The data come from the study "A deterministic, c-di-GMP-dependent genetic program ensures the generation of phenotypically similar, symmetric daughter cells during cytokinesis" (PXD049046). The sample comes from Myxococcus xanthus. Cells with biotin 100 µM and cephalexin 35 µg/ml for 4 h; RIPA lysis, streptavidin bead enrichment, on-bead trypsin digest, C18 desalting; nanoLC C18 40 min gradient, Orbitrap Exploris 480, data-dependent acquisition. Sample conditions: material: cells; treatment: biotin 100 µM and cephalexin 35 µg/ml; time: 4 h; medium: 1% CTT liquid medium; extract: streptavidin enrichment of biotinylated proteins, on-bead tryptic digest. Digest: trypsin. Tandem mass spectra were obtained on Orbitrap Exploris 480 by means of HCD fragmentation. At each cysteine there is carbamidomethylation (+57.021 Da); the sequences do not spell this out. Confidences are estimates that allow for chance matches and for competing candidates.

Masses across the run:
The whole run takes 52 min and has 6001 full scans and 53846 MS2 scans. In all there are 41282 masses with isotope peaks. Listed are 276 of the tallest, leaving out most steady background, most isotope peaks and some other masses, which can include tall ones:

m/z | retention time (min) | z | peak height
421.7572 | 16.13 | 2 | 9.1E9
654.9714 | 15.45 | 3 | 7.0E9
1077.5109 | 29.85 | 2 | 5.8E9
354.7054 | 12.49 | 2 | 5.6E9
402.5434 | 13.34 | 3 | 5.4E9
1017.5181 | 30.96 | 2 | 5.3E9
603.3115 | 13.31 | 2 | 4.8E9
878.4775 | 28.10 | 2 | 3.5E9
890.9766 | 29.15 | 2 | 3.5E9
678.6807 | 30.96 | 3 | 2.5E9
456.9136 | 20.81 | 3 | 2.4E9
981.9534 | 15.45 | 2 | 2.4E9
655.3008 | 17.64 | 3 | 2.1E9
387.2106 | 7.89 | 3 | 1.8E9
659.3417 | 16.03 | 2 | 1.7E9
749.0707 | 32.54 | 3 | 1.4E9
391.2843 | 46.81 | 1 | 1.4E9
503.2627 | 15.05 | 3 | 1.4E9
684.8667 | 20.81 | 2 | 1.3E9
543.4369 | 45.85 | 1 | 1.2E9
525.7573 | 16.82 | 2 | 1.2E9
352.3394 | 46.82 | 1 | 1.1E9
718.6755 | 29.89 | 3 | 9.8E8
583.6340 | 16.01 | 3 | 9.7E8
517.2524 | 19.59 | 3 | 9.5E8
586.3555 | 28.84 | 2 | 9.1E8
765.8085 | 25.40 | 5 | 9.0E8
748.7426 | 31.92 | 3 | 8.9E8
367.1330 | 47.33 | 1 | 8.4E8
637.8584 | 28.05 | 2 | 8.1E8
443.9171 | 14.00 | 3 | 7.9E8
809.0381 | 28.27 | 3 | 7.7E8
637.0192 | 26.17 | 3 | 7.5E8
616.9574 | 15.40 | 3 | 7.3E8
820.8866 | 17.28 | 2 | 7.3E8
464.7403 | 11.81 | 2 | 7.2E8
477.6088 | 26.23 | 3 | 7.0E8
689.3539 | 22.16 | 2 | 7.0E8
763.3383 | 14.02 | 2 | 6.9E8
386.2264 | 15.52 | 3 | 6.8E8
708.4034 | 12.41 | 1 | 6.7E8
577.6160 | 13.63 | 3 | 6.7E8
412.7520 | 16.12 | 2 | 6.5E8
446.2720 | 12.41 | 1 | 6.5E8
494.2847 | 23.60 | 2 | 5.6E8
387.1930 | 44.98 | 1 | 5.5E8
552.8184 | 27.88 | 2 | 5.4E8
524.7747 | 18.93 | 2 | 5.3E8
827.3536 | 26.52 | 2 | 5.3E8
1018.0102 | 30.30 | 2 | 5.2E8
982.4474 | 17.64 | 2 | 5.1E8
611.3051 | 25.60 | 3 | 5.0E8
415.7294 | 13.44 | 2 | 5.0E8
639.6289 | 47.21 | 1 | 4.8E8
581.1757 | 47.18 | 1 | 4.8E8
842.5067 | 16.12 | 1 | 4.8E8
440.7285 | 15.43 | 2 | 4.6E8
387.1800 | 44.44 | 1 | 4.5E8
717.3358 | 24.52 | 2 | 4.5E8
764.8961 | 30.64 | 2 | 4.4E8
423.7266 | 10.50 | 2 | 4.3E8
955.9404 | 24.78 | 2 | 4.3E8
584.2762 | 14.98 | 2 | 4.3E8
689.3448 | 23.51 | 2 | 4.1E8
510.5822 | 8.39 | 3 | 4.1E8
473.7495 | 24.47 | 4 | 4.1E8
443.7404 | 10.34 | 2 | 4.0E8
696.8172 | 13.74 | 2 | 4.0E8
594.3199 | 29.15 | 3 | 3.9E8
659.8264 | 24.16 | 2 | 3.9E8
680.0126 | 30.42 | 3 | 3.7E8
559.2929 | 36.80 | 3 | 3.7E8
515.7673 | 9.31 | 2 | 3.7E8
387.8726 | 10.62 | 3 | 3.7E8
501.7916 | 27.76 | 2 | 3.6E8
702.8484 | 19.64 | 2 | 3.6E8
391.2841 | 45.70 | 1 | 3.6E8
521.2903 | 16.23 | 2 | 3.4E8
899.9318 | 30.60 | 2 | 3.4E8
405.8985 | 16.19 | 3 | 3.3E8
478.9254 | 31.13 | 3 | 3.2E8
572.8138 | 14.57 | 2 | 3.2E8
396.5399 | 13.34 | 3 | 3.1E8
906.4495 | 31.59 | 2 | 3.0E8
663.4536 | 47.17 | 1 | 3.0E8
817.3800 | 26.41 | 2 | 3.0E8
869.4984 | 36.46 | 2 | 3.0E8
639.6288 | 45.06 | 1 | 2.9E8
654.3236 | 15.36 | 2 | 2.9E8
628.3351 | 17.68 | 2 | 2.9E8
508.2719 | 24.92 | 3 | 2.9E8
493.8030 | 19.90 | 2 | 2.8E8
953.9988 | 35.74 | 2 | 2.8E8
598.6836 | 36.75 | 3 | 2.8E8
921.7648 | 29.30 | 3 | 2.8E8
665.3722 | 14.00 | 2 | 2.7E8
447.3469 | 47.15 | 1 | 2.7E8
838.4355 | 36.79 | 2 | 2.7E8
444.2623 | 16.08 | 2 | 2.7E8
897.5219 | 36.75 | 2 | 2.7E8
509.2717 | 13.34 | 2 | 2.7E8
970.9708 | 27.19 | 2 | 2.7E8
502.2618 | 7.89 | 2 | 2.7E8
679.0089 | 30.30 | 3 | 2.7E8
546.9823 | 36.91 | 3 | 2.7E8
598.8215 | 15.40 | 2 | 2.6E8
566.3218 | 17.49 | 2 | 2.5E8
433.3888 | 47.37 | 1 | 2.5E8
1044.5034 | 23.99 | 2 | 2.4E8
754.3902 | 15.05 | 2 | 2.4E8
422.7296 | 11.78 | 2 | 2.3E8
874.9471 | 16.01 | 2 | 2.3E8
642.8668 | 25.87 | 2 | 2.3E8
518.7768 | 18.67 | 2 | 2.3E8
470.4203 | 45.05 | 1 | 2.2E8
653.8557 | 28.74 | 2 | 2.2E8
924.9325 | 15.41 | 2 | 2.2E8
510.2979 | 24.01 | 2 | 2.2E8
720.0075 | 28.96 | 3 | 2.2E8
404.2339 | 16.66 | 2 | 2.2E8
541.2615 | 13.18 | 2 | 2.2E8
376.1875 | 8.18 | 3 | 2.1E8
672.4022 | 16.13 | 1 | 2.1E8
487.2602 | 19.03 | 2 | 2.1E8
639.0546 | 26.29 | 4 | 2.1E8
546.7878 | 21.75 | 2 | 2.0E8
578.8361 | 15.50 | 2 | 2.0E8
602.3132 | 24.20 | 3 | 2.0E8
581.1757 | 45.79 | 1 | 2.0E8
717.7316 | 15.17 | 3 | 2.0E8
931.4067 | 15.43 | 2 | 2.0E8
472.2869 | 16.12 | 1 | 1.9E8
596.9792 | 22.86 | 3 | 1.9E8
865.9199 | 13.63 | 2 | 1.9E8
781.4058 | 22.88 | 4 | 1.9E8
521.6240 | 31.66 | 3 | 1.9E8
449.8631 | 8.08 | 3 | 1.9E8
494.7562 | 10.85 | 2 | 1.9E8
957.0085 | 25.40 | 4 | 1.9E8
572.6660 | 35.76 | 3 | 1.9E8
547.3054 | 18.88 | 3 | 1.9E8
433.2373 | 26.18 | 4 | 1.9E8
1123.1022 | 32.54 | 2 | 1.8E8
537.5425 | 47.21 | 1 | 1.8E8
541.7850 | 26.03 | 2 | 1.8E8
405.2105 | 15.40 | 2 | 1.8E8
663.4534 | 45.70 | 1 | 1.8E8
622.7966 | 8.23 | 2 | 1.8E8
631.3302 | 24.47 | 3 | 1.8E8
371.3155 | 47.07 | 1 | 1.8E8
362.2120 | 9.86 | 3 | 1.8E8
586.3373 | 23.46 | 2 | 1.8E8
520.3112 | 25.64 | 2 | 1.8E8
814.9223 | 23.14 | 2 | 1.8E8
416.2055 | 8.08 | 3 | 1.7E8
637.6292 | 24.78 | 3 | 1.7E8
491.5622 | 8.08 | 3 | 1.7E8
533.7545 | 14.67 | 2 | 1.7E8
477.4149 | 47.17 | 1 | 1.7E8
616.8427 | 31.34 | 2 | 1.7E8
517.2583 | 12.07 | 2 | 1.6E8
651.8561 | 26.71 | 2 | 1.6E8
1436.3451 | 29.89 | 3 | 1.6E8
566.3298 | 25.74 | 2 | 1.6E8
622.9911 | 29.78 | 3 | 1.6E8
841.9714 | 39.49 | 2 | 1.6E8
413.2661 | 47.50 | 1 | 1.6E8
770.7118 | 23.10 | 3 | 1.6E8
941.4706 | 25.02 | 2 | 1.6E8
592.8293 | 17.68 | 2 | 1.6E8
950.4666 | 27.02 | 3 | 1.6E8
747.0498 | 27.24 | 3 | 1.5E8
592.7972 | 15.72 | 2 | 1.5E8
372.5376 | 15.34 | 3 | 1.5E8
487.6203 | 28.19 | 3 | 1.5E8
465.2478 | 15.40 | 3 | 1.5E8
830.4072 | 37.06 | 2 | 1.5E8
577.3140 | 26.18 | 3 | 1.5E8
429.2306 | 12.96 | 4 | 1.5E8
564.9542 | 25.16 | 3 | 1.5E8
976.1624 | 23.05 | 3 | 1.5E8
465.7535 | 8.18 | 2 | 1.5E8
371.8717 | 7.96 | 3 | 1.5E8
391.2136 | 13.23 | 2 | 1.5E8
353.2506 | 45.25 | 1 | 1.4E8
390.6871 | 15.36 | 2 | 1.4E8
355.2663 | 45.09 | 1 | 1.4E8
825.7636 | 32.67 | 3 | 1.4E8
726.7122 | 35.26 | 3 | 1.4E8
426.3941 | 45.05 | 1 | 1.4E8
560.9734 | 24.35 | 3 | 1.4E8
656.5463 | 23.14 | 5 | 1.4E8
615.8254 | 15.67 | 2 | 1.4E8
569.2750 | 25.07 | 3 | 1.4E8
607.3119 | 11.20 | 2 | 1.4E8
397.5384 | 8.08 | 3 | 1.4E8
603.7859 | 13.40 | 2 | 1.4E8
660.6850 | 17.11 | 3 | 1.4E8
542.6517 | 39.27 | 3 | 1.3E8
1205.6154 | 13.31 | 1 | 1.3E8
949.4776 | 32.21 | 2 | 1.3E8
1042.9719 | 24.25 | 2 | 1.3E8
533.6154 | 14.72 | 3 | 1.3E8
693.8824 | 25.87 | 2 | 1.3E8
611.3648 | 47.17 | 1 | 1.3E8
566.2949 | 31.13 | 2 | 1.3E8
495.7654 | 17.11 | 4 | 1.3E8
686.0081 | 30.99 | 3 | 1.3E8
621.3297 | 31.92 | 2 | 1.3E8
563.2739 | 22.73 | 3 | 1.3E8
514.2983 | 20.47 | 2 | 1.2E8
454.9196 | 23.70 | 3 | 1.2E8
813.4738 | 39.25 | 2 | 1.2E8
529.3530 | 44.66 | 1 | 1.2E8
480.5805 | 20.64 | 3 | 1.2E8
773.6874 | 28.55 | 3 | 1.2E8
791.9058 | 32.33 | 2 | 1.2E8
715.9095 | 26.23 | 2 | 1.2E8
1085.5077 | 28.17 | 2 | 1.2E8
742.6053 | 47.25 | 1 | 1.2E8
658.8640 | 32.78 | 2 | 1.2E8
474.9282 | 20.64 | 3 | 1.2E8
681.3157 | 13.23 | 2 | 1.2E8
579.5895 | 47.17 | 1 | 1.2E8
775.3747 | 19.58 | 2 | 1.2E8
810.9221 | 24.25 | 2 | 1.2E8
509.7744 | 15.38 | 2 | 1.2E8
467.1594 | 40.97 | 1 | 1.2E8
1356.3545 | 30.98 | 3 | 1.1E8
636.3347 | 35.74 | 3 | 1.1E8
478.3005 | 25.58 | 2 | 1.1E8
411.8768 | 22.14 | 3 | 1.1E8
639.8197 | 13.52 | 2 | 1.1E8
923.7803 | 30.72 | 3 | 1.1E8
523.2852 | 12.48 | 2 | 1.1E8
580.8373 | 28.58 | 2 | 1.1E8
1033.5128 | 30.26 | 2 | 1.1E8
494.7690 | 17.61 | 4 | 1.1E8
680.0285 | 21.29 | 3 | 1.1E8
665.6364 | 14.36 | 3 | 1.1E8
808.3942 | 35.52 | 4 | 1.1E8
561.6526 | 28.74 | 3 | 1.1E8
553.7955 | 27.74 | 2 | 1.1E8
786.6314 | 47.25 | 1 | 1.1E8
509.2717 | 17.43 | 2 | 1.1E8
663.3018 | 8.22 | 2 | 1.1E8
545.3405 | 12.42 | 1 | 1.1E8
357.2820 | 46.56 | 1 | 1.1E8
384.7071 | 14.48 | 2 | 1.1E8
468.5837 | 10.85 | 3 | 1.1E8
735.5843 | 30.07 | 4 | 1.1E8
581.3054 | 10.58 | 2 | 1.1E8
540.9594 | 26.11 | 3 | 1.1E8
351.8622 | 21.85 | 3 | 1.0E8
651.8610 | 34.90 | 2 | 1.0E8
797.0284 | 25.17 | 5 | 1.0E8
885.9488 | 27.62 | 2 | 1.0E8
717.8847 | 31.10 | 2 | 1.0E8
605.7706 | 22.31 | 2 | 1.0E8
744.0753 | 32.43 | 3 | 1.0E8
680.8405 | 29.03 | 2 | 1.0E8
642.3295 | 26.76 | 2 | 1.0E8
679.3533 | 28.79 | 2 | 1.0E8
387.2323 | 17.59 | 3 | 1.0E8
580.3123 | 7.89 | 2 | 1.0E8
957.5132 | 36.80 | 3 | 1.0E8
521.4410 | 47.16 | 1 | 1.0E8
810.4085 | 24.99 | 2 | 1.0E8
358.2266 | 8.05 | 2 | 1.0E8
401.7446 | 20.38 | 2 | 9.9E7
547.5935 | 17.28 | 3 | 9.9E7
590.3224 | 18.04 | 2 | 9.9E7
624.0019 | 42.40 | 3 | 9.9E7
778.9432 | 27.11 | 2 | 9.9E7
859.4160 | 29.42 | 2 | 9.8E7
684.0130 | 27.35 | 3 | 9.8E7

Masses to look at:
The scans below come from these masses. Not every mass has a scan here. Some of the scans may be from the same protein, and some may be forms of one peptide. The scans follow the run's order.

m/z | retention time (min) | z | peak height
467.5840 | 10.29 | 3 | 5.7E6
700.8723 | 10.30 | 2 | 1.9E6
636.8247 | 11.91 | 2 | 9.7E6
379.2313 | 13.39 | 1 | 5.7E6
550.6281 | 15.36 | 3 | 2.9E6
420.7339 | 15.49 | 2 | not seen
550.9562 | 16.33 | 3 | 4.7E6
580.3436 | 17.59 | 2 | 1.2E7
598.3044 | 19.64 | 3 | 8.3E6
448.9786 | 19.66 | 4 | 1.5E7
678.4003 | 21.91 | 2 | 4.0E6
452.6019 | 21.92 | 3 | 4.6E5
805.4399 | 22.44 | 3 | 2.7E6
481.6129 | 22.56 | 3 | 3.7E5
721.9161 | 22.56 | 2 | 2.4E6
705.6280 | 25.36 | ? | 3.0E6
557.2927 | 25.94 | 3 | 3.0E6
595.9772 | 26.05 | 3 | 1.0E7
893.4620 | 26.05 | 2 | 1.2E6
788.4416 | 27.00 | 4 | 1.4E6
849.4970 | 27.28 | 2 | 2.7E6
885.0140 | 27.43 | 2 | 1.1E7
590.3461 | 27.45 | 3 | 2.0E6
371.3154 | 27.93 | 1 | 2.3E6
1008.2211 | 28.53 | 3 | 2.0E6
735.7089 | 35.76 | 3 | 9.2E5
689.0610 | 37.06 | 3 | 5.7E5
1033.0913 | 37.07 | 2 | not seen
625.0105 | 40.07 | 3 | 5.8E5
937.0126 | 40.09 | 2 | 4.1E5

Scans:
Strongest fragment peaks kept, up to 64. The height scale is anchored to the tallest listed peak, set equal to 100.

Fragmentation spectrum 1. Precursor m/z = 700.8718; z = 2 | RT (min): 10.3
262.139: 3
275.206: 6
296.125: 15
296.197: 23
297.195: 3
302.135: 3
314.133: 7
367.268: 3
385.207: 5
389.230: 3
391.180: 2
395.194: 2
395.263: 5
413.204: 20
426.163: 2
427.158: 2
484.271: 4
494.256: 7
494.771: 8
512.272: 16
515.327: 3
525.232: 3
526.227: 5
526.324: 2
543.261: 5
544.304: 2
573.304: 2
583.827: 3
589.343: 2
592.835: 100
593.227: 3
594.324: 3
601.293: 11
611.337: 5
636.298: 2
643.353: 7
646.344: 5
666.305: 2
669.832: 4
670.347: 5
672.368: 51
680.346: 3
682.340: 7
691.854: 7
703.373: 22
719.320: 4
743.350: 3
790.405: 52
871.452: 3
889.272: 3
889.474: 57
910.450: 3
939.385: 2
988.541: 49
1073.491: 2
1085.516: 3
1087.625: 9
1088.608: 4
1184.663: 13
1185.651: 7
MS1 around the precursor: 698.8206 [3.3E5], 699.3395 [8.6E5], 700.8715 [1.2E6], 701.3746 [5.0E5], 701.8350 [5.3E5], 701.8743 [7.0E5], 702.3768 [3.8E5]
Labelled peaks:
- y2, 275.206
- y6, 646.344
- y7, 703.373
- y8, 790.405
- y9, 889.474
- y10, 988.541
- y10 2+, 494.771
- y11, 1087.625
- y11 2+, 544.304
- y12, 1184.663
- y12 2+, 592.835
- y13 2+, 643.353
- b3, 314.133
- b4, 413.204
- b5, 512.272
- b6, 611.337
- y9-H2O, 871.452
- y12-H2O 2+, 583.827
- b3-H2O, 296.125
- b4-H2O, 395.194
- b5-H2O, 494.256
- a4, 385.207
- p-H2O 2+, 691.854
- int PVV, 296.197
- int PVVV, 395.263
ID: DTPVVVSGGANEKK (very high, 99%)

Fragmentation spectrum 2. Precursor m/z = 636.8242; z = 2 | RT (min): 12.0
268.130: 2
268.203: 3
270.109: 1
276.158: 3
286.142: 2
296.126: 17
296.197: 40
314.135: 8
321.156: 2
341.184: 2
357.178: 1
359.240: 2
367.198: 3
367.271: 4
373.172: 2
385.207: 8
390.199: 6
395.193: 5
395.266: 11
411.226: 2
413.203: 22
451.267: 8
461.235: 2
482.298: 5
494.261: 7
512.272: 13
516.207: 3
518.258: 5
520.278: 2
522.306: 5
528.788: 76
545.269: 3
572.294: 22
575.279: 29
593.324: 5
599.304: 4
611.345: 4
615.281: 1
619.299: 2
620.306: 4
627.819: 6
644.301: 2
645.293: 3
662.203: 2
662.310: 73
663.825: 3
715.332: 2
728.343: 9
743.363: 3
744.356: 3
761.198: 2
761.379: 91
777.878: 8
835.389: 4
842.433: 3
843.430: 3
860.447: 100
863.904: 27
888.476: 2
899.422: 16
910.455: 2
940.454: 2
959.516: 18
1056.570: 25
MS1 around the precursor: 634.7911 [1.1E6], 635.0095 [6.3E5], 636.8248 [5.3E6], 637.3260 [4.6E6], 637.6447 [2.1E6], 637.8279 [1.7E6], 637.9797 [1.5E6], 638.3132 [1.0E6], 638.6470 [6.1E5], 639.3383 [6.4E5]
Relative to scan 1, the neutral mass is about 128.10 Da lighter. Shared peaks include scan 1's b3, b4, b5 and b6. Shifted by that mass: that scan's y6 to 518.258 (y5 here), y7 to 575.279 (y6 here), y8 to 662.310 (y7 here), y9 to 761.379 (y8 here), y10 to 860.447 (y9 here).
Labelled peaks:
- y2, 276.158
- y3, 390.199
- y4, 461.235
- y5, 518.258
- y6, 575.279
- y7, 662.310
- y8, 761.379
- y9, 860.447
- y10, 959.516
- y11, 1056.570
- y11 2+, 528.788
- b3, 314.135
- b4, 413.203
- b5, 512.272
- b6, 611.345
- y3-NH3, 373.172
- y7-H2O, 644.301
- y8-H2O, 743.363
- y8-NH3, 744.356
- y9-H2O, 842.433
- y11-NH3 2+, 520.278
- b3-H2O, 296.126
- b4-H2O, 395.193
- b5-H2O, 494.261
- b6-H2O, 593.324
- a3, 286.142
- a4, 385.207
- p-H2O 2+, 627.819
- int PVV, 296.197
- int PVVV, 395.266
- int PVVVS, 482.298
ID: DTPVVVSGGANEK (very high, 99%)

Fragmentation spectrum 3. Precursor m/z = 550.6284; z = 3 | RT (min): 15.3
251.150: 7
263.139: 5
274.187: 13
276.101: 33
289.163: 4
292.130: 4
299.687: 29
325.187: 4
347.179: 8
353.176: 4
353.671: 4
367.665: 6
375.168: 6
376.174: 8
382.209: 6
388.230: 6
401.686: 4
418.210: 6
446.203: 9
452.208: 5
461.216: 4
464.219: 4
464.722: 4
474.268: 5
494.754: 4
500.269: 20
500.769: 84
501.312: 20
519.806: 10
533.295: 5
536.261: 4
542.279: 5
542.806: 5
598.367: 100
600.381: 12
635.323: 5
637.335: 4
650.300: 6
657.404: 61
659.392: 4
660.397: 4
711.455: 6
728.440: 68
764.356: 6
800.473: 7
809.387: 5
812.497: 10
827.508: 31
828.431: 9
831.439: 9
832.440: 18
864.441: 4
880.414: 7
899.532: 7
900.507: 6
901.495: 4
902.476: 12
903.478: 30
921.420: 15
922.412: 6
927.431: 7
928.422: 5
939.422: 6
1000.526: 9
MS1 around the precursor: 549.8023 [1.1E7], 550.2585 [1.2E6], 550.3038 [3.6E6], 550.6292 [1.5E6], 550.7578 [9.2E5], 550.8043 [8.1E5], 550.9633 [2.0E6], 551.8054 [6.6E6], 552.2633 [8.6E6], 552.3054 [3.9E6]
Labelled peaks:
- y2, 274.187
- y5, 501.312
- y6, 598.367
- y6 2+, 299.687
- y7, 711.455
- y8, 812.497
- y9, 899.532
- b2, 251.150
- b5, 536.261
- b6, 650.300
- b7 2+, 376.174
- b9, 939.422
- b3-H2O, 347.179
- b7-NH3 2+, 367.665
- b9-H2O, 921.420
- b9-H2O 2+, 461.216
- int PGAV, 325.187
ID: LHNGNNTSTLPGAVVR (very high, 99%)

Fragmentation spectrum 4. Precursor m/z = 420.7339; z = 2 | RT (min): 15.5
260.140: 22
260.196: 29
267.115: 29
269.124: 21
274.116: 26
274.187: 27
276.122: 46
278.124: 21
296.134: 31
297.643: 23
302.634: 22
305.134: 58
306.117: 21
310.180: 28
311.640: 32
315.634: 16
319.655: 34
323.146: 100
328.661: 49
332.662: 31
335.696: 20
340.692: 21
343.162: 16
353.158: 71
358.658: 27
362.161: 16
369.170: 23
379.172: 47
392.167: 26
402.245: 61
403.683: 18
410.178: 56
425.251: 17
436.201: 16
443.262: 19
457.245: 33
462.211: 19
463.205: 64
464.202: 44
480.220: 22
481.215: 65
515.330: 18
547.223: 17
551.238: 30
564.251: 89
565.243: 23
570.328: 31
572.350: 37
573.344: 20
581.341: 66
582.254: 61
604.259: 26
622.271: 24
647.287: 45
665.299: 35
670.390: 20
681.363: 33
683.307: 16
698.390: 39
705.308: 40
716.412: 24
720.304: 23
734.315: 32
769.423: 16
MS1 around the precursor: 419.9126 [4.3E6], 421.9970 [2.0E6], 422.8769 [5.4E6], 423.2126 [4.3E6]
Labelled peaks:
- y2, 310.180
- y3, 457.245
- y4, 570.328
- y5, 698.390
- y6, 769.423
- y5-NH3, 681.363
ID: AAQIFYK (high, 90%)

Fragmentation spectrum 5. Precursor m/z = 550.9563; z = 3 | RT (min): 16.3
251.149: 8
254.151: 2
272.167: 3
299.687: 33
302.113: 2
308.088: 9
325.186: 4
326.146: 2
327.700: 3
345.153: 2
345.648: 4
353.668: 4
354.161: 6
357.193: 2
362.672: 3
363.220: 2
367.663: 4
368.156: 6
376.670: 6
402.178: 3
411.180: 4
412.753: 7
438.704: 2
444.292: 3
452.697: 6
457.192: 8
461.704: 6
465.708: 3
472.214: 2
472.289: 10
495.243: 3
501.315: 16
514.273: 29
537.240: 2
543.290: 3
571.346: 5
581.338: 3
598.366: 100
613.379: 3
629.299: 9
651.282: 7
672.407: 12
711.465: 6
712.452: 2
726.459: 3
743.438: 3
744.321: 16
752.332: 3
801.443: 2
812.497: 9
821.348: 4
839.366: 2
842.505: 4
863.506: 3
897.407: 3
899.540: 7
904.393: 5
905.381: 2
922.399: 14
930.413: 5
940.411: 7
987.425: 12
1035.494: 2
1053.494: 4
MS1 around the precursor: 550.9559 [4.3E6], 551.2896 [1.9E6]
Against scan 3, this peptide measures about 0.98 Da heavier. Shared peaks include that scan's b2, y5, y6, y6 2+ and y8. Moved by the same mass, divided by the ion's charge: that scan's b5 to 537.240, b6 to 651.282, b7 2+ to 376.670, b9 to 940.411.
Labelled peaks:
- y4, 444.292
- y5, 501.315
- y6, 598.366
- y6 2+, 299.687
- y8, 812.497
- b2, 251.149
- b5, 537.240
- b6, 651.282
- b6 2+, 326.146
- b7, 752.332
- b7 2+, 376.670
- b8, 839.366
- b9, 940.411
- b10, 1053.494
- y6-NH3, 581.338
- b7-H2O 2+, 367.663
- b7-NH3 2+, 368.156
- b8-H2O, 821.348
- b8-H2O 2+, 411.180
- b9-H2O, 922.399
- b9-H2O 2+, 461.704
- b10-H2O, 1035.494
- int PGAV, 325.186
ID: LHN(deam)GNNTSTLPGAVVR (moderate, 80%); or LHNGN(deam)NTSTLPGAVVR (very low, 15%)
Positional isomers that this scan does not fully resolve.

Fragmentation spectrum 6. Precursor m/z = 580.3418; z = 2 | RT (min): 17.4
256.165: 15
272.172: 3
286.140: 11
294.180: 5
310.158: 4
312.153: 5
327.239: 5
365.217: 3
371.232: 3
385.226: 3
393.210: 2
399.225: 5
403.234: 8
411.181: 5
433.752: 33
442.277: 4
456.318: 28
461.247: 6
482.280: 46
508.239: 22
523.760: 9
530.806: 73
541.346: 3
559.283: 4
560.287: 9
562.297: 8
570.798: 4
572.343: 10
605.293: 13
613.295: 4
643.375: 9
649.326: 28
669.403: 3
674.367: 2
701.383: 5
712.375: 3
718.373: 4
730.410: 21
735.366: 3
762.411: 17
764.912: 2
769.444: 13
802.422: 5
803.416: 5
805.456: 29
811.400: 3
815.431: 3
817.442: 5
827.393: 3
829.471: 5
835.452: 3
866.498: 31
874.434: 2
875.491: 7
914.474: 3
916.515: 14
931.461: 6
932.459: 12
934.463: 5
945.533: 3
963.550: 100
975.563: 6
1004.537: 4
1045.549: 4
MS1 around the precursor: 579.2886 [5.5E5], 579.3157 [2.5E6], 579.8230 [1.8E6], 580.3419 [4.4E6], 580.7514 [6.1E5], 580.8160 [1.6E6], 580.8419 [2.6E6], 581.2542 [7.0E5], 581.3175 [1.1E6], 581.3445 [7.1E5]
Labelled peaks:
- y4, 456.318
- y7, 769.444
- y7 2+, 385.226
- y8, 866.498
- y8 2+, 433.752
- y9, 963.550
- y9 2+, 482.280
- y10 2+, 530.806
- b3, 294.180
- y9-H2O, 945.533
- int PPPT, 393.210
- int PPPTD, 508.239
- int PPPPTD, 605.293
ID: VPPPPTDPIVK (very high, 99%)

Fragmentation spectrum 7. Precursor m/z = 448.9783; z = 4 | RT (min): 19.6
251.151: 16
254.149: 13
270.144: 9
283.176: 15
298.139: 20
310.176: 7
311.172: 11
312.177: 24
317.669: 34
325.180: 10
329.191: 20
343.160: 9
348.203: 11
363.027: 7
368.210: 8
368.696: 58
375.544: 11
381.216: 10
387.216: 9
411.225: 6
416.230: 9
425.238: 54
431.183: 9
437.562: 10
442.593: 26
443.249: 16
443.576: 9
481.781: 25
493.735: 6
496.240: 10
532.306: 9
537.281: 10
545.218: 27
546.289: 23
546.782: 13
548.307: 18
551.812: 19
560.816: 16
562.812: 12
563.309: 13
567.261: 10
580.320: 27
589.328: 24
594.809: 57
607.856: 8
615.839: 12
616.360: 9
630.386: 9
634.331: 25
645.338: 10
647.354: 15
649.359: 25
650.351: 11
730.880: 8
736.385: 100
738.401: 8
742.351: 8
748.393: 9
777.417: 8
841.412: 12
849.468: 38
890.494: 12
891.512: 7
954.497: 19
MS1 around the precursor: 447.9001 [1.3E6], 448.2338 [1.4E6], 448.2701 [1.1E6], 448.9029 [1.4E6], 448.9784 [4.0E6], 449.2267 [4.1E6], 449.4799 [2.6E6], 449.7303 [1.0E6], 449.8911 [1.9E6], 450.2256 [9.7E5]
Labelled peaks:
- y2, 312.177
- y4, 548.307
- y5, 649.359
- y5 2+, 325.180
- y6, 736.385
- y6 2+, 368.696
- y7, 849.468
- y7 2+, 425.238
- y8 2+, 481.781
- y9 2+, 532.306
- y10 2+, 560.816
- y11 2+, 589.328
- b4, 431.183
- b5, 545.218
- y7-H2O 2+, 416.230
- y10-H2O 2+, 551.812
- y11-H2O 2+, 580.320
- y12-H2O 2+, 615.839
- b3-H2O, 298.139
- int IDN, 343.160
ID: DSIDNAGGTLISTVHHR (very high, 99%)

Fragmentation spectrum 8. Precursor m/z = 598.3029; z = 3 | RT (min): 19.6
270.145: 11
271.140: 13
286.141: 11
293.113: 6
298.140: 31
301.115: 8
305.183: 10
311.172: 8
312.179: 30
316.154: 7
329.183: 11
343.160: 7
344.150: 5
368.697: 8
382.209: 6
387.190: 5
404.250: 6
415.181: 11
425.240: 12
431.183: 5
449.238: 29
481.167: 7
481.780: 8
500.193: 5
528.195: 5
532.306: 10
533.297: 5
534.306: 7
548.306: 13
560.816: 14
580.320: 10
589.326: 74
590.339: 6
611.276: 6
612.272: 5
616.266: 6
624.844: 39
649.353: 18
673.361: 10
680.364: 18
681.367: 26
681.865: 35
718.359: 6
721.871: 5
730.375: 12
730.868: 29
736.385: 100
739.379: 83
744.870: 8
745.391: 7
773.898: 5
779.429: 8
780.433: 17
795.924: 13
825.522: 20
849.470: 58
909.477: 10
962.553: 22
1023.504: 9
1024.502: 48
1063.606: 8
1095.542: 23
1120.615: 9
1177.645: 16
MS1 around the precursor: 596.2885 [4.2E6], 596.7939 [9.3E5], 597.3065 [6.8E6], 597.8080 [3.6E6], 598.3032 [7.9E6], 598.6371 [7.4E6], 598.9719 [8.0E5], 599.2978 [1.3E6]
Same neutral mass as scan 7, in a different charge state and at about the same time. The peaks in common include scan 7's y6, y6 2+, y7, y7 2+, y8 2+, y9 2+, y10 2+ and y11 2+.
Labelled peaks:
- y2, 312.179
- y3, 449.238
- y4, 548.306
- y5, 649.353
- y6, 736.385
- y6 2+, 368.697
- y7, 849.470
- y7 2+, 425.240
- y8, 962.553
- y8 2+, 481.780
- y9, 1063.606
- y9 2+, 532.306
- y10, 1120.615
- y10 2+, 560.816
- y11, 1177.645
- y11 2+, 589.326
- y12 2+, 624.844
- y13 2+, 681.865
- y14 2+, 739.379
- y15 2+, 795.924
- b3, 316.154
- b4, 431.183
- y11-H2O 2+, 580.320
- y14-H2O 2+, 730.375
- y14-NH3 2+, 730.868
- b3-H2O, 298.140
- b5-NH3, 528.195
- int DNA, 301.115
- int GGTL, 329.183
- int IDN, 343.160
ID: DSIDNAGGTLISTVHHR (very high, 99%)
Likely co-fragmented peptide: VADEVFEVTGK, charge 2, m/z 597.31; its peaks: b3 286.141, y3 305.183, y4 404.250, b4 415.181, y5 533.297, y6 680.364, y7 779.429, y9 1023.504

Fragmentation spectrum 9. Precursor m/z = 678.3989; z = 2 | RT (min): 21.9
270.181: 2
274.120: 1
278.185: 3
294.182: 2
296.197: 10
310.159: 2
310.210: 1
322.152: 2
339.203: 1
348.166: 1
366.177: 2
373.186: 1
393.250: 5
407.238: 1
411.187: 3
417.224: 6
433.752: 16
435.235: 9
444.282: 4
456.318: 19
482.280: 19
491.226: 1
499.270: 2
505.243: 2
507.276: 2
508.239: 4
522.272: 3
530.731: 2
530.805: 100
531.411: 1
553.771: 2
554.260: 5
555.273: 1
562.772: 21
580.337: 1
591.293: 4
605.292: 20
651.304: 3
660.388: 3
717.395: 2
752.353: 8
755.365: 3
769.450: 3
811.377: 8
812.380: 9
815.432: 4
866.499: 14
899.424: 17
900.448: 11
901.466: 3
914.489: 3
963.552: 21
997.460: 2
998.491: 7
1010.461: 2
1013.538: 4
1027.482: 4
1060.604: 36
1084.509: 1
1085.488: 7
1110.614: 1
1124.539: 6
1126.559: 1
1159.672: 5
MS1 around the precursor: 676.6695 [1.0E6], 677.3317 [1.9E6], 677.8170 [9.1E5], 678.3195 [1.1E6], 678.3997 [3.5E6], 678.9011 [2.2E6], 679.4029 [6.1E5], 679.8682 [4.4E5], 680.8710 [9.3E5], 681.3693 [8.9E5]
Against scan 6, this peptide measures about 196.11 Da heavier. Recurring here: scan 6's y4, y7, y8, y8 2+, y9, y9 2+ and y10 2+.
Labelled peaks:
- y4, 456.318
- y7, 769.450
- y8, 866.499
- y8 2+, 433.752
- y9, 963.552
- y9 2+, 482.280
- y10, 1060.604
- y10 2+, 530.805
- y11, 1159.672
- y11 2+, 580.337
- b3, 296.197
- b4, 393.250
- b11, 1110.614
- b3-H2O, 278.185
- int PVP, 294.182
- int PIV, 310.210
- int PPTD, 411.187
- int PPPTD, 508.239
- int PPPPTD, 605.292
ID: VPVPPPPTDPIVK (very high, 99%)

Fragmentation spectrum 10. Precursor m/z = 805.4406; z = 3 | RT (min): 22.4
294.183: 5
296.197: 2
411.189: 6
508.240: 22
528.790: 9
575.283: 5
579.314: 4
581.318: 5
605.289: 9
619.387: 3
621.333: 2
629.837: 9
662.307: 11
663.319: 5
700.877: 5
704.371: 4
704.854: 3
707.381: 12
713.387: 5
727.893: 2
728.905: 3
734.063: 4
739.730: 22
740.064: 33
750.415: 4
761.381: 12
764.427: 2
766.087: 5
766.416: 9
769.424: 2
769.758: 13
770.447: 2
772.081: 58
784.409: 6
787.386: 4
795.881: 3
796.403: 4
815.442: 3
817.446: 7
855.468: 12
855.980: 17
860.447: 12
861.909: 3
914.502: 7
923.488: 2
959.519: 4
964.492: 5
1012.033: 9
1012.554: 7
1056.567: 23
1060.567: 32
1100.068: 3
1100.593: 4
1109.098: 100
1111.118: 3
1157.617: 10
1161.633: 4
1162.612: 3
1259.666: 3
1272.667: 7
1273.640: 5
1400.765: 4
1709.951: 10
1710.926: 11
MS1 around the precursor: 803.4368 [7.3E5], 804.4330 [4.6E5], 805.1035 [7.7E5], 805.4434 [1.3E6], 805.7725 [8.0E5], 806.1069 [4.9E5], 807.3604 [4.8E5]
Labelled peaks:
- y6, 575.283
- y7, 662.307
- y8, 761.381
- y9, 860.447
- y10, 959.519
- y11, 1056.567
- y11 2+, 528.790
- y12, 1157.617
- y12 2+, 579.314
- y13, 1272.667
- y14, 1400.765
- y14 2+, 700.877
- y15 2+, 750.415
- y17, 1709.951
- y17 2+, 855.468
- y20 2+, 1012.033
- y21 2+, 1060.567
- y21 3+, 707.381
- y22 2+, 1109.098
- y22 3+, 739.730
- y23 3+, 772.081
- b3, 294.183
- b7, 704.371
- b9, 914.502
- b14 2+, 727.893
- b21 2+, 1012.554
- y22-H2O 2+, 1100.068
- y22-NH3 2+, 1100.593
- int PVV, 296.197
- int PPTD, 411.189
- int PPPTD, 508.240
- y22 3+ isotope, 740.064
ID: VPPPPTDPIVKDTPVVVSGGANEK via the M+1 peak (very high, 99%)

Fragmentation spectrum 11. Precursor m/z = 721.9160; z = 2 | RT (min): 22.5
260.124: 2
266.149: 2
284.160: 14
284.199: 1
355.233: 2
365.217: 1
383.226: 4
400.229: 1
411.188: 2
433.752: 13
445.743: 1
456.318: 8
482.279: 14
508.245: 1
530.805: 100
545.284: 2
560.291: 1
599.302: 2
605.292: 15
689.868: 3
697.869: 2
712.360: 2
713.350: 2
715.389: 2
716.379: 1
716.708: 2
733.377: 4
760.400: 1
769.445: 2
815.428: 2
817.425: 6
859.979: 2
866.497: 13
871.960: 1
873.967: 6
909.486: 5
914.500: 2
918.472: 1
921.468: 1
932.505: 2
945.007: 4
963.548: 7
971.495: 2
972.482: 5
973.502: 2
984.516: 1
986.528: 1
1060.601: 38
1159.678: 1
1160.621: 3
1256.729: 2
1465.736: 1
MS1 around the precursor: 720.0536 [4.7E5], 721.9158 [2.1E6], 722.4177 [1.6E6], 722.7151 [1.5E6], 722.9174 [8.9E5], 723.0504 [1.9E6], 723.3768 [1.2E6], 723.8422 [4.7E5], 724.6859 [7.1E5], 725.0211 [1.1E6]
Relative to scan 9, this peptide measures about 87.03 Da heavier. Shared peaks include scan 9's y7, y8, y8 2+, y9, y9 2+, y10, y10 2+ and y11. Moved by the same mass: that scan's b3 to 383.226 (b4 here).
Labelled peaks:
- y4, 456.318
- y7, 769.445
- y8, 866.497
- y8 2+, 433.752
- y9, 963.548
- y9 2+, 482.279
- y10, 1060.601
- y10 2+, 530.805
- y11, 1159.678
- y12, 1256.729
- b3, 284.160
- b4, 383.226
- b3-H2O, 266.149
- b4-H2O, 365.217
- a4, 355.233
- int PPTD, 411.188
- int PPPPTD, 605.292
ID: SVPVPPPPTDPIVK (very high, 99%)

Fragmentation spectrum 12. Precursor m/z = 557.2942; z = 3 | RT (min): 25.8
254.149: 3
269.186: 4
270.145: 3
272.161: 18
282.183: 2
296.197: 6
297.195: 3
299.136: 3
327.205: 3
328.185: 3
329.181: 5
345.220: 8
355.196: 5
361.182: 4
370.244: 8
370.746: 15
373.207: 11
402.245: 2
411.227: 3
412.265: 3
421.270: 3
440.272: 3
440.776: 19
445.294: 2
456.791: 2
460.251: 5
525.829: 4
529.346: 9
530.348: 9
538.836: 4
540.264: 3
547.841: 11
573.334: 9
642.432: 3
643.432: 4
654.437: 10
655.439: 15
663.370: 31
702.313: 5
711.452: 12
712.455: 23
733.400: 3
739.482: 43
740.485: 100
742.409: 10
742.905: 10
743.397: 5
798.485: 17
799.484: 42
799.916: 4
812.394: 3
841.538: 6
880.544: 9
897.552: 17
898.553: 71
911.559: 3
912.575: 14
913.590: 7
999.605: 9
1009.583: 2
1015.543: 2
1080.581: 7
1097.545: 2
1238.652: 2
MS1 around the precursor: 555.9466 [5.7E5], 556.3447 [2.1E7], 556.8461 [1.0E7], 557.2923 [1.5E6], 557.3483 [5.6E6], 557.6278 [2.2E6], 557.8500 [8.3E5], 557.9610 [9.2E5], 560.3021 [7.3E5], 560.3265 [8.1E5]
Labelled peaks:
- y3, 361.182
- y4, 460.251
- y5, 573.334
- y11 2+, 663.370
- y13 2+, 742.409
- y14 2+, 799.916
- b8, 812.394
- b10, 1097.545
- y13-H2O 2+, 733.400
- b10-H2O 2+, 540.264
- y13 2+ isotope, 742.905
ID: ADGTPVRDWVLVDAR (high, 90%)
Likely co-fragmented peptide: TLGTPIAAIVR, charge 2, m/z 556.35; its peaks: b3 272.161, b4 373.207, y5 529.346, y6 642.432, y7 739.482, y9 897.552

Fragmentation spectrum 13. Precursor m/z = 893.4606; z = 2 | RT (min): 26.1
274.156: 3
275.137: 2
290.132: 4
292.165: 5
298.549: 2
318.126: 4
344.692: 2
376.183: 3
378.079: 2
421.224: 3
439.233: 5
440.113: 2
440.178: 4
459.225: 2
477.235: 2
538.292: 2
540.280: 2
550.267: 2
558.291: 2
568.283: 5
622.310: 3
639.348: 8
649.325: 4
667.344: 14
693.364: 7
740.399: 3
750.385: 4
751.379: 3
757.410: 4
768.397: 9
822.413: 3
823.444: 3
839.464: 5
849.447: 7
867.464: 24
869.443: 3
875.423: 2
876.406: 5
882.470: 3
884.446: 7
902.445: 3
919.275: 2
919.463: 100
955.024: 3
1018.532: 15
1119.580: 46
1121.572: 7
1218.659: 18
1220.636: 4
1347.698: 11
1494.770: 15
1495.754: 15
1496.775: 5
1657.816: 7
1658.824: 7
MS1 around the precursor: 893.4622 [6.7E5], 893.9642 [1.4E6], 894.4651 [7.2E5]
Labelled peaks:
- y6, 693.364
- y7, 822.413
- y8, 919.463
- y9, 1018.532
- y10, 1119.580
- y11, 1218.659
- y12, 1347.698
- y13, 1494.770
- y14, 1657.816
- b2, 292.165
- b3, 439.233
- b4, 568.283
- b5, 667.344
- b6, 768.397
- b7, 867.464
- y8-NH3, 902.445
- b2-H2O, 274.156
- b2-NH3, 275.137
- b3-H2O, 421.224
- b4-H2O, 550.267
- b5-H2O, 649.325
- b6-H2O, 750.385
- b6-NH3, 751.379
- b7-H2O, 849.447
- a4, 540.280
- a5, 639.348
- a6, 740.399
- a7, 839.464
- p-H2O 2+, 884.446
- int FEVT, 477.235
- y14 isotope, 1658.824
ID: KYFEVTVPEGAYNLR (very high, 99%)

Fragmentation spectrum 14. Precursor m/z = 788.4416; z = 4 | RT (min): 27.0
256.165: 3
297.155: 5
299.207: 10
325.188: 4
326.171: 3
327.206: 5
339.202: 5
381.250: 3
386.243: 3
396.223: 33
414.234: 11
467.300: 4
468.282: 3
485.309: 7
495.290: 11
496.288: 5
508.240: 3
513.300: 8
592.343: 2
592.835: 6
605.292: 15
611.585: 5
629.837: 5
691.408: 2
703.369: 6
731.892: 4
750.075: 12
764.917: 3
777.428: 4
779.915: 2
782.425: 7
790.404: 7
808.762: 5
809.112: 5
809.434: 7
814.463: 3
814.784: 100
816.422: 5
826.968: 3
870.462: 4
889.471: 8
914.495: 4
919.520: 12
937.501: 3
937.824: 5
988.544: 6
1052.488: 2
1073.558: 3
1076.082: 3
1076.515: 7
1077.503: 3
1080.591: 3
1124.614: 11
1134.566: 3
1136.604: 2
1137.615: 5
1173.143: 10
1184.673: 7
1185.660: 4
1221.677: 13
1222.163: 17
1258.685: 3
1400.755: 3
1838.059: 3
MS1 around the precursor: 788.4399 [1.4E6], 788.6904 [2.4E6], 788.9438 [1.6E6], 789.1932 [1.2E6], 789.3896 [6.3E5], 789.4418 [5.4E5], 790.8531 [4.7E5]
Against scan 1, this peptide measures about 1750.01 Da heavier. The peaks in common include scan 1's y7, y8, y9, y10, y12 and y12 2+.
Labelled peaks:
- y7, 703.369
- y8, 790.404
- y9, 889.471
- y10, 988.544
- y12, 1184.673
- y12 2+, 592.835
- y14, 1400.755
- y15 2+, 764.917
- y16 2+, 814.463
- y18, 1838.059
- y18 2+, 919.520
- y21 2+, 1076.082
- y22 2+, 1124.614
- y22 3+, 750.075
- y23 2+, 1173.143
- y23 3+, 782.425
- y24 2+, 1221.677
- y24 3+, 814.784
- b4, 327.206
- b5, 414.234
- b6, 513.300
- y3-H2O, 386.243
- b5-H2O, 396.223
- b6-H2O, 495.290
- b7-H2O, 592.343
- b8-H2O, 691.408
- a4, 299.207
- a6, 485.309
- int VGV, 256.165
- int DPI, 326.171
- int PPPTD, 508.240
- int PPPPTD, 605.292
ID: AVGVSVPVPPPPTDPIVKDTPVVVSGGANEKK (very high, 99%)

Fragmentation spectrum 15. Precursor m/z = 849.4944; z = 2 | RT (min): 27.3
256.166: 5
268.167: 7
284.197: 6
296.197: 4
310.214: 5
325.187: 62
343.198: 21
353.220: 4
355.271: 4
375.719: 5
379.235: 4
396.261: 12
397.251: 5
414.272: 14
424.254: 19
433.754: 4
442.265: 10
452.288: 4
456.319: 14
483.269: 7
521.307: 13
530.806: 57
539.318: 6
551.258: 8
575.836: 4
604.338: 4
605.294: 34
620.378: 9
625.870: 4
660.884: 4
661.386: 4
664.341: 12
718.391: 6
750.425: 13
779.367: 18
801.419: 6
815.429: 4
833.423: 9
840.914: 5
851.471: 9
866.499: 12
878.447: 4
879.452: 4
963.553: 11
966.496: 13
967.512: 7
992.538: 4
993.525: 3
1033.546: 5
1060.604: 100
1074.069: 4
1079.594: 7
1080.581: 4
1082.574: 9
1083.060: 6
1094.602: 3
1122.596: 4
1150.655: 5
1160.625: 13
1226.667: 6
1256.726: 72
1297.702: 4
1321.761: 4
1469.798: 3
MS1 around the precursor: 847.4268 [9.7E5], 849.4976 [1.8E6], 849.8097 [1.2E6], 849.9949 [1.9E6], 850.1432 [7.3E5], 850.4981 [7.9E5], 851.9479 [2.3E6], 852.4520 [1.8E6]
Against scan 11, the neutral mass is about 255.16 Da heavier. Recurring here: that scan's y4, y8, y8 2+, y9, y10, y10 2+ and y12. Moved by the same mass: scan 11's b3 to 539.318 (b6 here).
Labelled peaks:
- y4, 456.319
- y8, 866.499
- y8 2+, 433.754
- y9, 963.553
- y10, 1060.604
- y10 2+, 530.806
- y12, 1256.726
- b3, 256.166
- b4, 343.198
- b5, 442.265
- b6, 539.318
- b4-H2O, 325.187
- b5-H2O, 424.254
- b6-H2O, 521.307
- b7-H2O, 620.378
- a5, 414.272
- int VPV, 296.197
- int PIV, 310.214
- int PPPPTD, 605.294
ID: VGVSVPVPPPPTDPIVK (very high, 99%)

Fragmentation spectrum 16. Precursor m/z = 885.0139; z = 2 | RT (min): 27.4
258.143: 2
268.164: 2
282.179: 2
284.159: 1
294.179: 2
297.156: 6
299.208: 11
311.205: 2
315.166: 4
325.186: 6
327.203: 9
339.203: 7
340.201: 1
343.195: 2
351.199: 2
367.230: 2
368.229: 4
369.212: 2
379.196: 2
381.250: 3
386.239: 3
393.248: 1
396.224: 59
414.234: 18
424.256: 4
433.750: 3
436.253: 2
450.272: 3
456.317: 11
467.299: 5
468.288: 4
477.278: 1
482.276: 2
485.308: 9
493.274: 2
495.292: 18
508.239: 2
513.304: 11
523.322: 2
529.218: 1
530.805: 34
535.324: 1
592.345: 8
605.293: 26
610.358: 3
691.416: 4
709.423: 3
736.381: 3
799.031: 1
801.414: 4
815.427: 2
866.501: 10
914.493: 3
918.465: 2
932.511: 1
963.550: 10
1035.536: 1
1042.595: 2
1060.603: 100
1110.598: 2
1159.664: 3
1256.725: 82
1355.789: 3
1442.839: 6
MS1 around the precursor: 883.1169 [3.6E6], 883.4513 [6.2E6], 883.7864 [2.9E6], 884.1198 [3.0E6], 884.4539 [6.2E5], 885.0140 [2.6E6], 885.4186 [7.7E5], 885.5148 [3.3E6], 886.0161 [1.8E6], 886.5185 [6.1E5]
Against scan 15, this peptide measures about 71.04 Da heavier. The peaks in common include scan 15's y4, y8, y9, y10, y10 2+ and y12. Shifted by that mass: that scan's b3 to 327.203 (b4 here), b4 to 414.234 (b5 here), b5 to 513.304 (b6 here), b6 to 610.358 (b7 here).
Labelled peaks:
- y4, 456.317
- y8, 866.501
- y9, 963.550
- y9 2+, 482.276
- y10, 1060.603
- y10 2+, 530.805
- y11, 1159.664
- y12, 1256.725
- y13, 1355.789
- b4, 327.203
- b5, 414.234
- b6, 513.304
- b7, 610.358
- b8, 709.423
- y10-H2O, 1042.595
- b5-H2O, 396.224
- b6-H2O, 495.292
- b7-H2O, 592.345
- b8-H2O, 691.416
- a4, 299.208
- a5, 386.239
- a6, 485.308
- int SVP, 284.159
- int PVP, 294.179
- int VGVS, 343.195
- int VPVP, 393.248
- int PPPTD, 508.239
- int PPPPTD, 605.293
ID: AVGVSVPVPPPPTDPIVK (high, 90%)

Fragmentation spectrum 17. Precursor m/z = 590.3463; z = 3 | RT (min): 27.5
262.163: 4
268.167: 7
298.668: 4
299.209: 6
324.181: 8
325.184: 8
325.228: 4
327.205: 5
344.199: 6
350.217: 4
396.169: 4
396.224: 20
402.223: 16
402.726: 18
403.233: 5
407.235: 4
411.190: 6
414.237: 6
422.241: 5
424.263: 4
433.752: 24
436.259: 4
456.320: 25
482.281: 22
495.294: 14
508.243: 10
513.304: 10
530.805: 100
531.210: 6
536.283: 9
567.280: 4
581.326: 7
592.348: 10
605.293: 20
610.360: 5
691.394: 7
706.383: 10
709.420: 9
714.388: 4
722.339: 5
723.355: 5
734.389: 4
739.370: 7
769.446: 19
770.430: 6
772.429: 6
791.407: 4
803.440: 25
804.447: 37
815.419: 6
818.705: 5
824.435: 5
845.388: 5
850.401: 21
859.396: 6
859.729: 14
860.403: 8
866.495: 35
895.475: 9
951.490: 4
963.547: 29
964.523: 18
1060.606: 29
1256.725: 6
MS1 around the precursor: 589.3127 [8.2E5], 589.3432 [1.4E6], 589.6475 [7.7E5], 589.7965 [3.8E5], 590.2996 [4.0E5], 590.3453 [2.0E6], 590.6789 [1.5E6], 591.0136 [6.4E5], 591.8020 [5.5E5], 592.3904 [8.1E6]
Same neutral mass as scan 16, at another charge and at about the same time. Recurring here: scan 16's b8, y4, y8, y9, y9 2+, y10, y10 2+ and y12.
Labelled peaks:
- y4, 456.320
- y7, 769.446
- y8, 866.495
- y8 2+, 433.752
- y9, 963.547
- y9 2+, 482.281
- y10, 1060.606
- y10 2+, 530.805
- y12, 1256.725
- b4, 327.205
- b5, 414.237
- b6, 513.304
- b7, 610.360
- b8, 709.420
- b5-H2O, 396.224
- b6-H2O, 495.294
- b7-H2O, 592.348
- a4, 299.209
- int PPTD, 411.190
- int PPPTD, 508.243
- int PPPPTD, 605.293
ID: AVGVSVPVPPPPTDPIVK (very high, 99%)

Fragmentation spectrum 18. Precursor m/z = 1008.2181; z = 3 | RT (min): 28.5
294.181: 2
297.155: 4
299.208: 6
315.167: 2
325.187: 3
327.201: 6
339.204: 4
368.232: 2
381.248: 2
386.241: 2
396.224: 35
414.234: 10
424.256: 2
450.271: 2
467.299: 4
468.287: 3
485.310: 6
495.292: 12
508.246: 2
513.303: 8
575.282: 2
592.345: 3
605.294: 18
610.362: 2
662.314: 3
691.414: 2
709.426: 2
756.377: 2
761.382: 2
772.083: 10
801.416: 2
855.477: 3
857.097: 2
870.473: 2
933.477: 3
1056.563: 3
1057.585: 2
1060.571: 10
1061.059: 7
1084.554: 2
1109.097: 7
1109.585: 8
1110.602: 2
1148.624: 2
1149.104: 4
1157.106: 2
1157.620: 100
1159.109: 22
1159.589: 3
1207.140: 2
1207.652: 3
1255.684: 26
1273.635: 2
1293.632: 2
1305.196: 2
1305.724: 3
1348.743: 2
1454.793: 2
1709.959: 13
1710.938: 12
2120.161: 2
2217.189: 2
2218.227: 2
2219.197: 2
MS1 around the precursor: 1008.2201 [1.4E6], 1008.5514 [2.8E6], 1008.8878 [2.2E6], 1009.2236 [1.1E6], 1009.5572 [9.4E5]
Compared with scan 14, the neutral mass is about 128.10 Da lighter. The peaks in common include scan 14's b4, b5 and b6. Moved by the same mass, divided by the ion's charge: that scan's y8 to 662.314 (y7 here), y9 to 761.382 (y8 here), y12 to 1056.563 (y11 here), y18 to 1709.959 (y17 here), y18 2+ to 855.477 (y17 2+ here).
Labelled peaks:
- y6, 575.282
- y7, 662.314
- y8, 761.382
- y11, 1056.563
- y12, 1157.620
- y17, 1709.959
- y17 2+, 855.477
- y21, 2120.161
- y21 2+, 1060.571
- y22, 2217.189
- y22 2+, 1109.097
- y24 2+, 1207.140
- y25 2+, 1255.684
- y26 2+, 1305.196
- y27 2+, 1348.743
- b4, 327.201
- b5, 414.234
- b6, 513.303
- b7, 610.362
- b8, 709.426
- y23-H2O 2+, 1148.624
- y23-NH3 2+, 1149.104
- b5-H2O, 396.224
- b6-H2O, 495.292
- b7-H2O, 592.345
- b8-H2O, 691.414
- a4, 299.208
- a5, 386.241
- a6, 485.310
- int PVP, 294.181
- int PPPTD, 508.246
- int PPPPTD, 605.294
ID: AVGVSVPVPPPPTDPIVKDTPVVVSGGANEK (high, 90%)

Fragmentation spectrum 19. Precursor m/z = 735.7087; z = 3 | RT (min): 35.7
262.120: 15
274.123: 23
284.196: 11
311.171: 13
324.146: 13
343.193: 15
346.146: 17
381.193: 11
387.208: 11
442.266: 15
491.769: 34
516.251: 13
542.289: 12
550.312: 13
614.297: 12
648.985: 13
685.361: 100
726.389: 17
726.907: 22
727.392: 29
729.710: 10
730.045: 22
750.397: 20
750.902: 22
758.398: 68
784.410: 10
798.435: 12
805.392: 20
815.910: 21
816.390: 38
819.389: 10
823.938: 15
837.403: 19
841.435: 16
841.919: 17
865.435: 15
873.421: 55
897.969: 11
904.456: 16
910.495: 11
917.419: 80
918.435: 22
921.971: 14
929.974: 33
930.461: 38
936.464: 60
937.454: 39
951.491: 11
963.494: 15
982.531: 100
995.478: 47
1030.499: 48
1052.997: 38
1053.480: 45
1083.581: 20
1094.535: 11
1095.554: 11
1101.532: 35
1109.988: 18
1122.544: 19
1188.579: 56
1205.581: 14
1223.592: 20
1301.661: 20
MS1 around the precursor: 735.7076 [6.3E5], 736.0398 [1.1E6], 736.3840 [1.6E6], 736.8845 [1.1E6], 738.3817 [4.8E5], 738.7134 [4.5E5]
Labelled peaks:
- y6, 685.361
- y7, 798.435
- y9, 982.531
- y9 2+, 491.769
- y10, 1083.581
- y10 2+, 542.289
- b2, 324.146
- b4, 550.312
- b7, 837.403
- b8, 936.464
- b9, 1122.544
- b10, 1223.592
- b7-H2O, 819.389
- b8-H2O, 918.435
- b10-H2O, 1205.581
- p-H2O 3+, 729.710
- p-NH3 3+, 730.045
- int LIG, 284.196
ID: HWLIGDDVWTPSIPNDALR (high, 90%)

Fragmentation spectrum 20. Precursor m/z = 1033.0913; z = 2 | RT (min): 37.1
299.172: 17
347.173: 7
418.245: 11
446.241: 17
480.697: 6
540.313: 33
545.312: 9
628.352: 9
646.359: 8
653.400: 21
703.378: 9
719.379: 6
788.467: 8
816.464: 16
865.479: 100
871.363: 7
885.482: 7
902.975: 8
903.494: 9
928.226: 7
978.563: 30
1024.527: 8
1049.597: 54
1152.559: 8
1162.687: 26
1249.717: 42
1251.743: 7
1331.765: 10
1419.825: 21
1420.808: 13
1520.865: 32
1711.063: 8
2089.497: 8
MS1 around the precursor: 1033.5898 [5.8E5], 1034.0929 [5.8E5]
Labelled peaks:
- y6, 540.313
- y7, 653.400
- y9, 865.479
- y10, 978.563
- y11, 1049.597
- y12, 1162.687
- y13, 1249.717
- y15, 1419.825
- y16, 1520.865
- b3, 299.172
- b4, 446.241
- b5, 545.312
- b6, 646.359
- b7, 703.378
- b8, 816.464
- b9, 903.494
- b6-H2O, 628.352
- b9-H2O, 885.482
- a4, 418.245
- a8, 788.467
- int AQF, 347.173
ID: VAQFVTGLSIALPDIPAAGPK (very high, 99%)

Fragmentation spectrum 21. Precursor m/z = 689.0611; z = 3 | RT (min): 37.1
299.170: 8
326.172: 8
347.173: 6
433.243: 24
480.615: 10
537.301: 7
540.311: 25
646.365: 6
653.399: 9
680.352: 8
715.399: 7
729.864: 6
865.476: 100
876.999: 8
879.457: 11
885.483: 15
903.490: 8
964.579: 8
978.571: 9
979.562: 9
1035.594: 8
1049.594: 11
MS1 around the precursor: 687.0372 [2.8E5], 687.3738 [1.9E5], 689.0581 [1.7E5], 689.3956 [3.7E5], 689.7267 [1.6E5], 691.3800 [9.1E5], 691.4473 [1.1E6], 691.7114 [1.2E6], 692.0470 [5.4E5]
Same neutral mass as scan 20, in a different charge state and at about the same time. Shared peaks include that scan's b3, b6, b9, y6, y7, y9, y10 and y11.
Labelled peaks:
- y6, 540.311
- y7, 653.399
- y9, 865.476
- y9 2+, 433.243
- y10, 978.571
- y11, 1049.594
- b3, 299.170
- b6, 646.365
- b9, 903.490
- b9-H2O, 885.483
- int LPD, 326.172
- int AQF, 347.173
ID: VAQFVTGLSIALPDIPAAGPK (high, 90%)

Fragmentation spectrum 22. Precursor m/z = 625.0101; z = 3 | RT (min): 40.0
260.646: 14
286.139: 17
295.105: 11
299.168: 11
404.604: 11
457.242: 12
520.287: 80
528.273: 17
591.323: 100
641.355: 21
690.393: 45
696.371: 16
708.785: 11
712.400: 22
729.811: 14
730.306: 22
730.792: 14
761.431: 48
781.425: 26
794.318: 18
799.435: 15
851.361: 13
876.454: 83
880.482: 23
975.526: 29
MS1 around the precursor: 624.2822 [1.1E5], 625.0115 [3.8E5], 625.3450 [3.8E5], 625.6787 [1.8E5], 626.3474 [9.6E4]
Labelled peaks:
- y4, 520.287
- y4 2+, 260.646
- y5, 591.323
- y6, 690.393
- y7, 761.431
- y8, 876.454
- y9, 975.526
- b3, 299.168
- b5, 457.242
- b6, 528.273
- b7, 641.355
- b8, 712.400
- b9, 799.435
- b9-H2O, 781.425
- b10-H2O, 880.482
- int VDA, 286.139
ID: ALNASALASVVDAVAPTFR (very high, 99%)

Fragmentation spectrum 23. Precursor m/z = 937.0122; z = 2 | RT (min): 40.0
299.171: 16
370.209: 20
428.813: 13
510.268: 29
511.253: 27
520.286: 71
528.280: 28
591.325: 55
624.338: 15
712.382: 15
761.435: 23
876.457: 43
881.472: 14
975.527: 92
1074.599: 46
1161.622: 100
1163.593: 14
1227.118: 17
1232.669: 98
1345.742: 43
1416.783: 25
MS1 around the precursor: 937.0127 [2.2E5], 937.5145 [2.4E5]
Same neutral mass as scan 22, in a different charge state and at about the same time. The peaks in common include that scan's b3, b6, y4, y5, y7, y8 and y9.
Labelled peaks:
- y4, 520.286
- y5, 591.325
- y7, 761.435
- y8, 876.457
- y9, 975.527
- y10, 1074.599
- y11, 1161.622
- y12, 1232.669
- y13, 1345.742
- y14, 1416.783
- b3, 299.171
- b4, 370.209
- b6, 528.280
- b6-H2O, 510.268
- b6-NH3, 511.253
- b7-NH3, 624.338
- b10-NH3, 881.472
ID: ALNASALASVVDAVAPTFR (very high, 99%)

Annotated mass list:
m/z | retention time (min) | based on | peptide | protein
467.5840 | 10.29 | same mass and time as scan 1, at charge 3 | DTPVVVSGGANEKK | fibA
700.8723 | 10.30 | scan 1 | DTPVVVSGGANEKK | fibA
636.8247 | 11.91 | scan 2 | DTPVVVSGGANEK | fibA
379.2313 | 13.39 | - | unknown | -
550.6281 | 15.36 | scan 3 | LHNGNNTSTLPGAVVR | fibA
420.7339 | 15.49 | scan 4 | AAQIFYK | fibA
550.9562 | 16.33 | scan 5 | LHN(deam)GNNTSTLPGAVVR (site uncertain) | fibA
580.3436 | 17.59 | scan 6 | VPPPPTDPIVK | fibA
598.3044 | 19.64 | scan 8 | DSIDNAGGTLISTVHHR | fibA
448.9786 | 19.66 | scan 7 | DSIDNAGGTLISTVHHR | fibA
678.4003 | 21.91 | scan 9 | VPVPPPPTDPIVK | fibA
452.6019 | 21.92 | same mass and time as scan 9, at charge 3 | VPVPPPPTDPIVK | fibA
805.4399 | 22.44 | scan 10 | VPPPPTDPIVKDTPVVVSGGANEK via the M+1 peak | fibA
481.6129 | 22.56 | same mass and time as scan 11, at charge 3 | SVPVPPPPTDPIVK | fibA
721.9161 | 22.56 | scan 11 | SVPVPPPPTDPIVK | fibA
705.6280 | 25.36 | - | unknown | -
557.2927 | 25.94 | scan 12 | ADGTPVRDWVLVDAR | fibA
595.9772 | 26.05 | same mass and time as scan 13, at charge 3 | KYFEVTVPEGAYNLR | fibA
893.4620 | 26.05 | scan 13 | KYFEVTVPEGAYNLR | fibA
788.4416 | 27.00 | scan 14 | AVGVSVPVPPPPTDPIVKDTPVVVSGGANEKK | fibA
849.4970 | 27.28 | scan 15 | VGVSVPVPPPPTDPIVK | fibA
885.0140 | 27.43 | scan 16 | AVGVSVPVPPPPTDPIVK | fibA
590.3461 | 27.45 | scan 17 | AVGVSVPVPPPPTDPIVK | fibA
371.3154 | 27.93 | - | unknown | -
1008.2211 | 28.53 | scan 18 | AVGVSVPVPPPPTDPIVKDTPVVVSGGANEK | fibA
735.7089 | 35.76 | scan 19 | HWLIGDDVWTPSIPNDALR | fibA
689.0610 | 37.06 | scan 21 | VAQFVTGLSIALPDIPAAGPK | fibA
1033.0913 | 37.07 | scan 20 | VAQFVTGLSIALPDIPAAGPK | fibA
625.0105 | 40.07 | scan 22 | ALNASALASVVDAVAPTFR | fibA
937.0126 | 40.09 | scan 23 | ALNASALASVVDAVAPTFR | fibA

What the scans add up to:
- Scans 1, 2, 3, 4, 5, 6, 7, 8, 9, 10, 11, 12, 13, 14, 15, 16, 17, 18, 19, 20, 21, 22 and 23: 18 peptides of Matrix-associated zinc metalloprotease FibA (fibA, Q8VQC8). These scans cover residues 56-95, 209-223, 242-257, 290-306, 389-407, 468-474 and 515-560 of its 744 residues.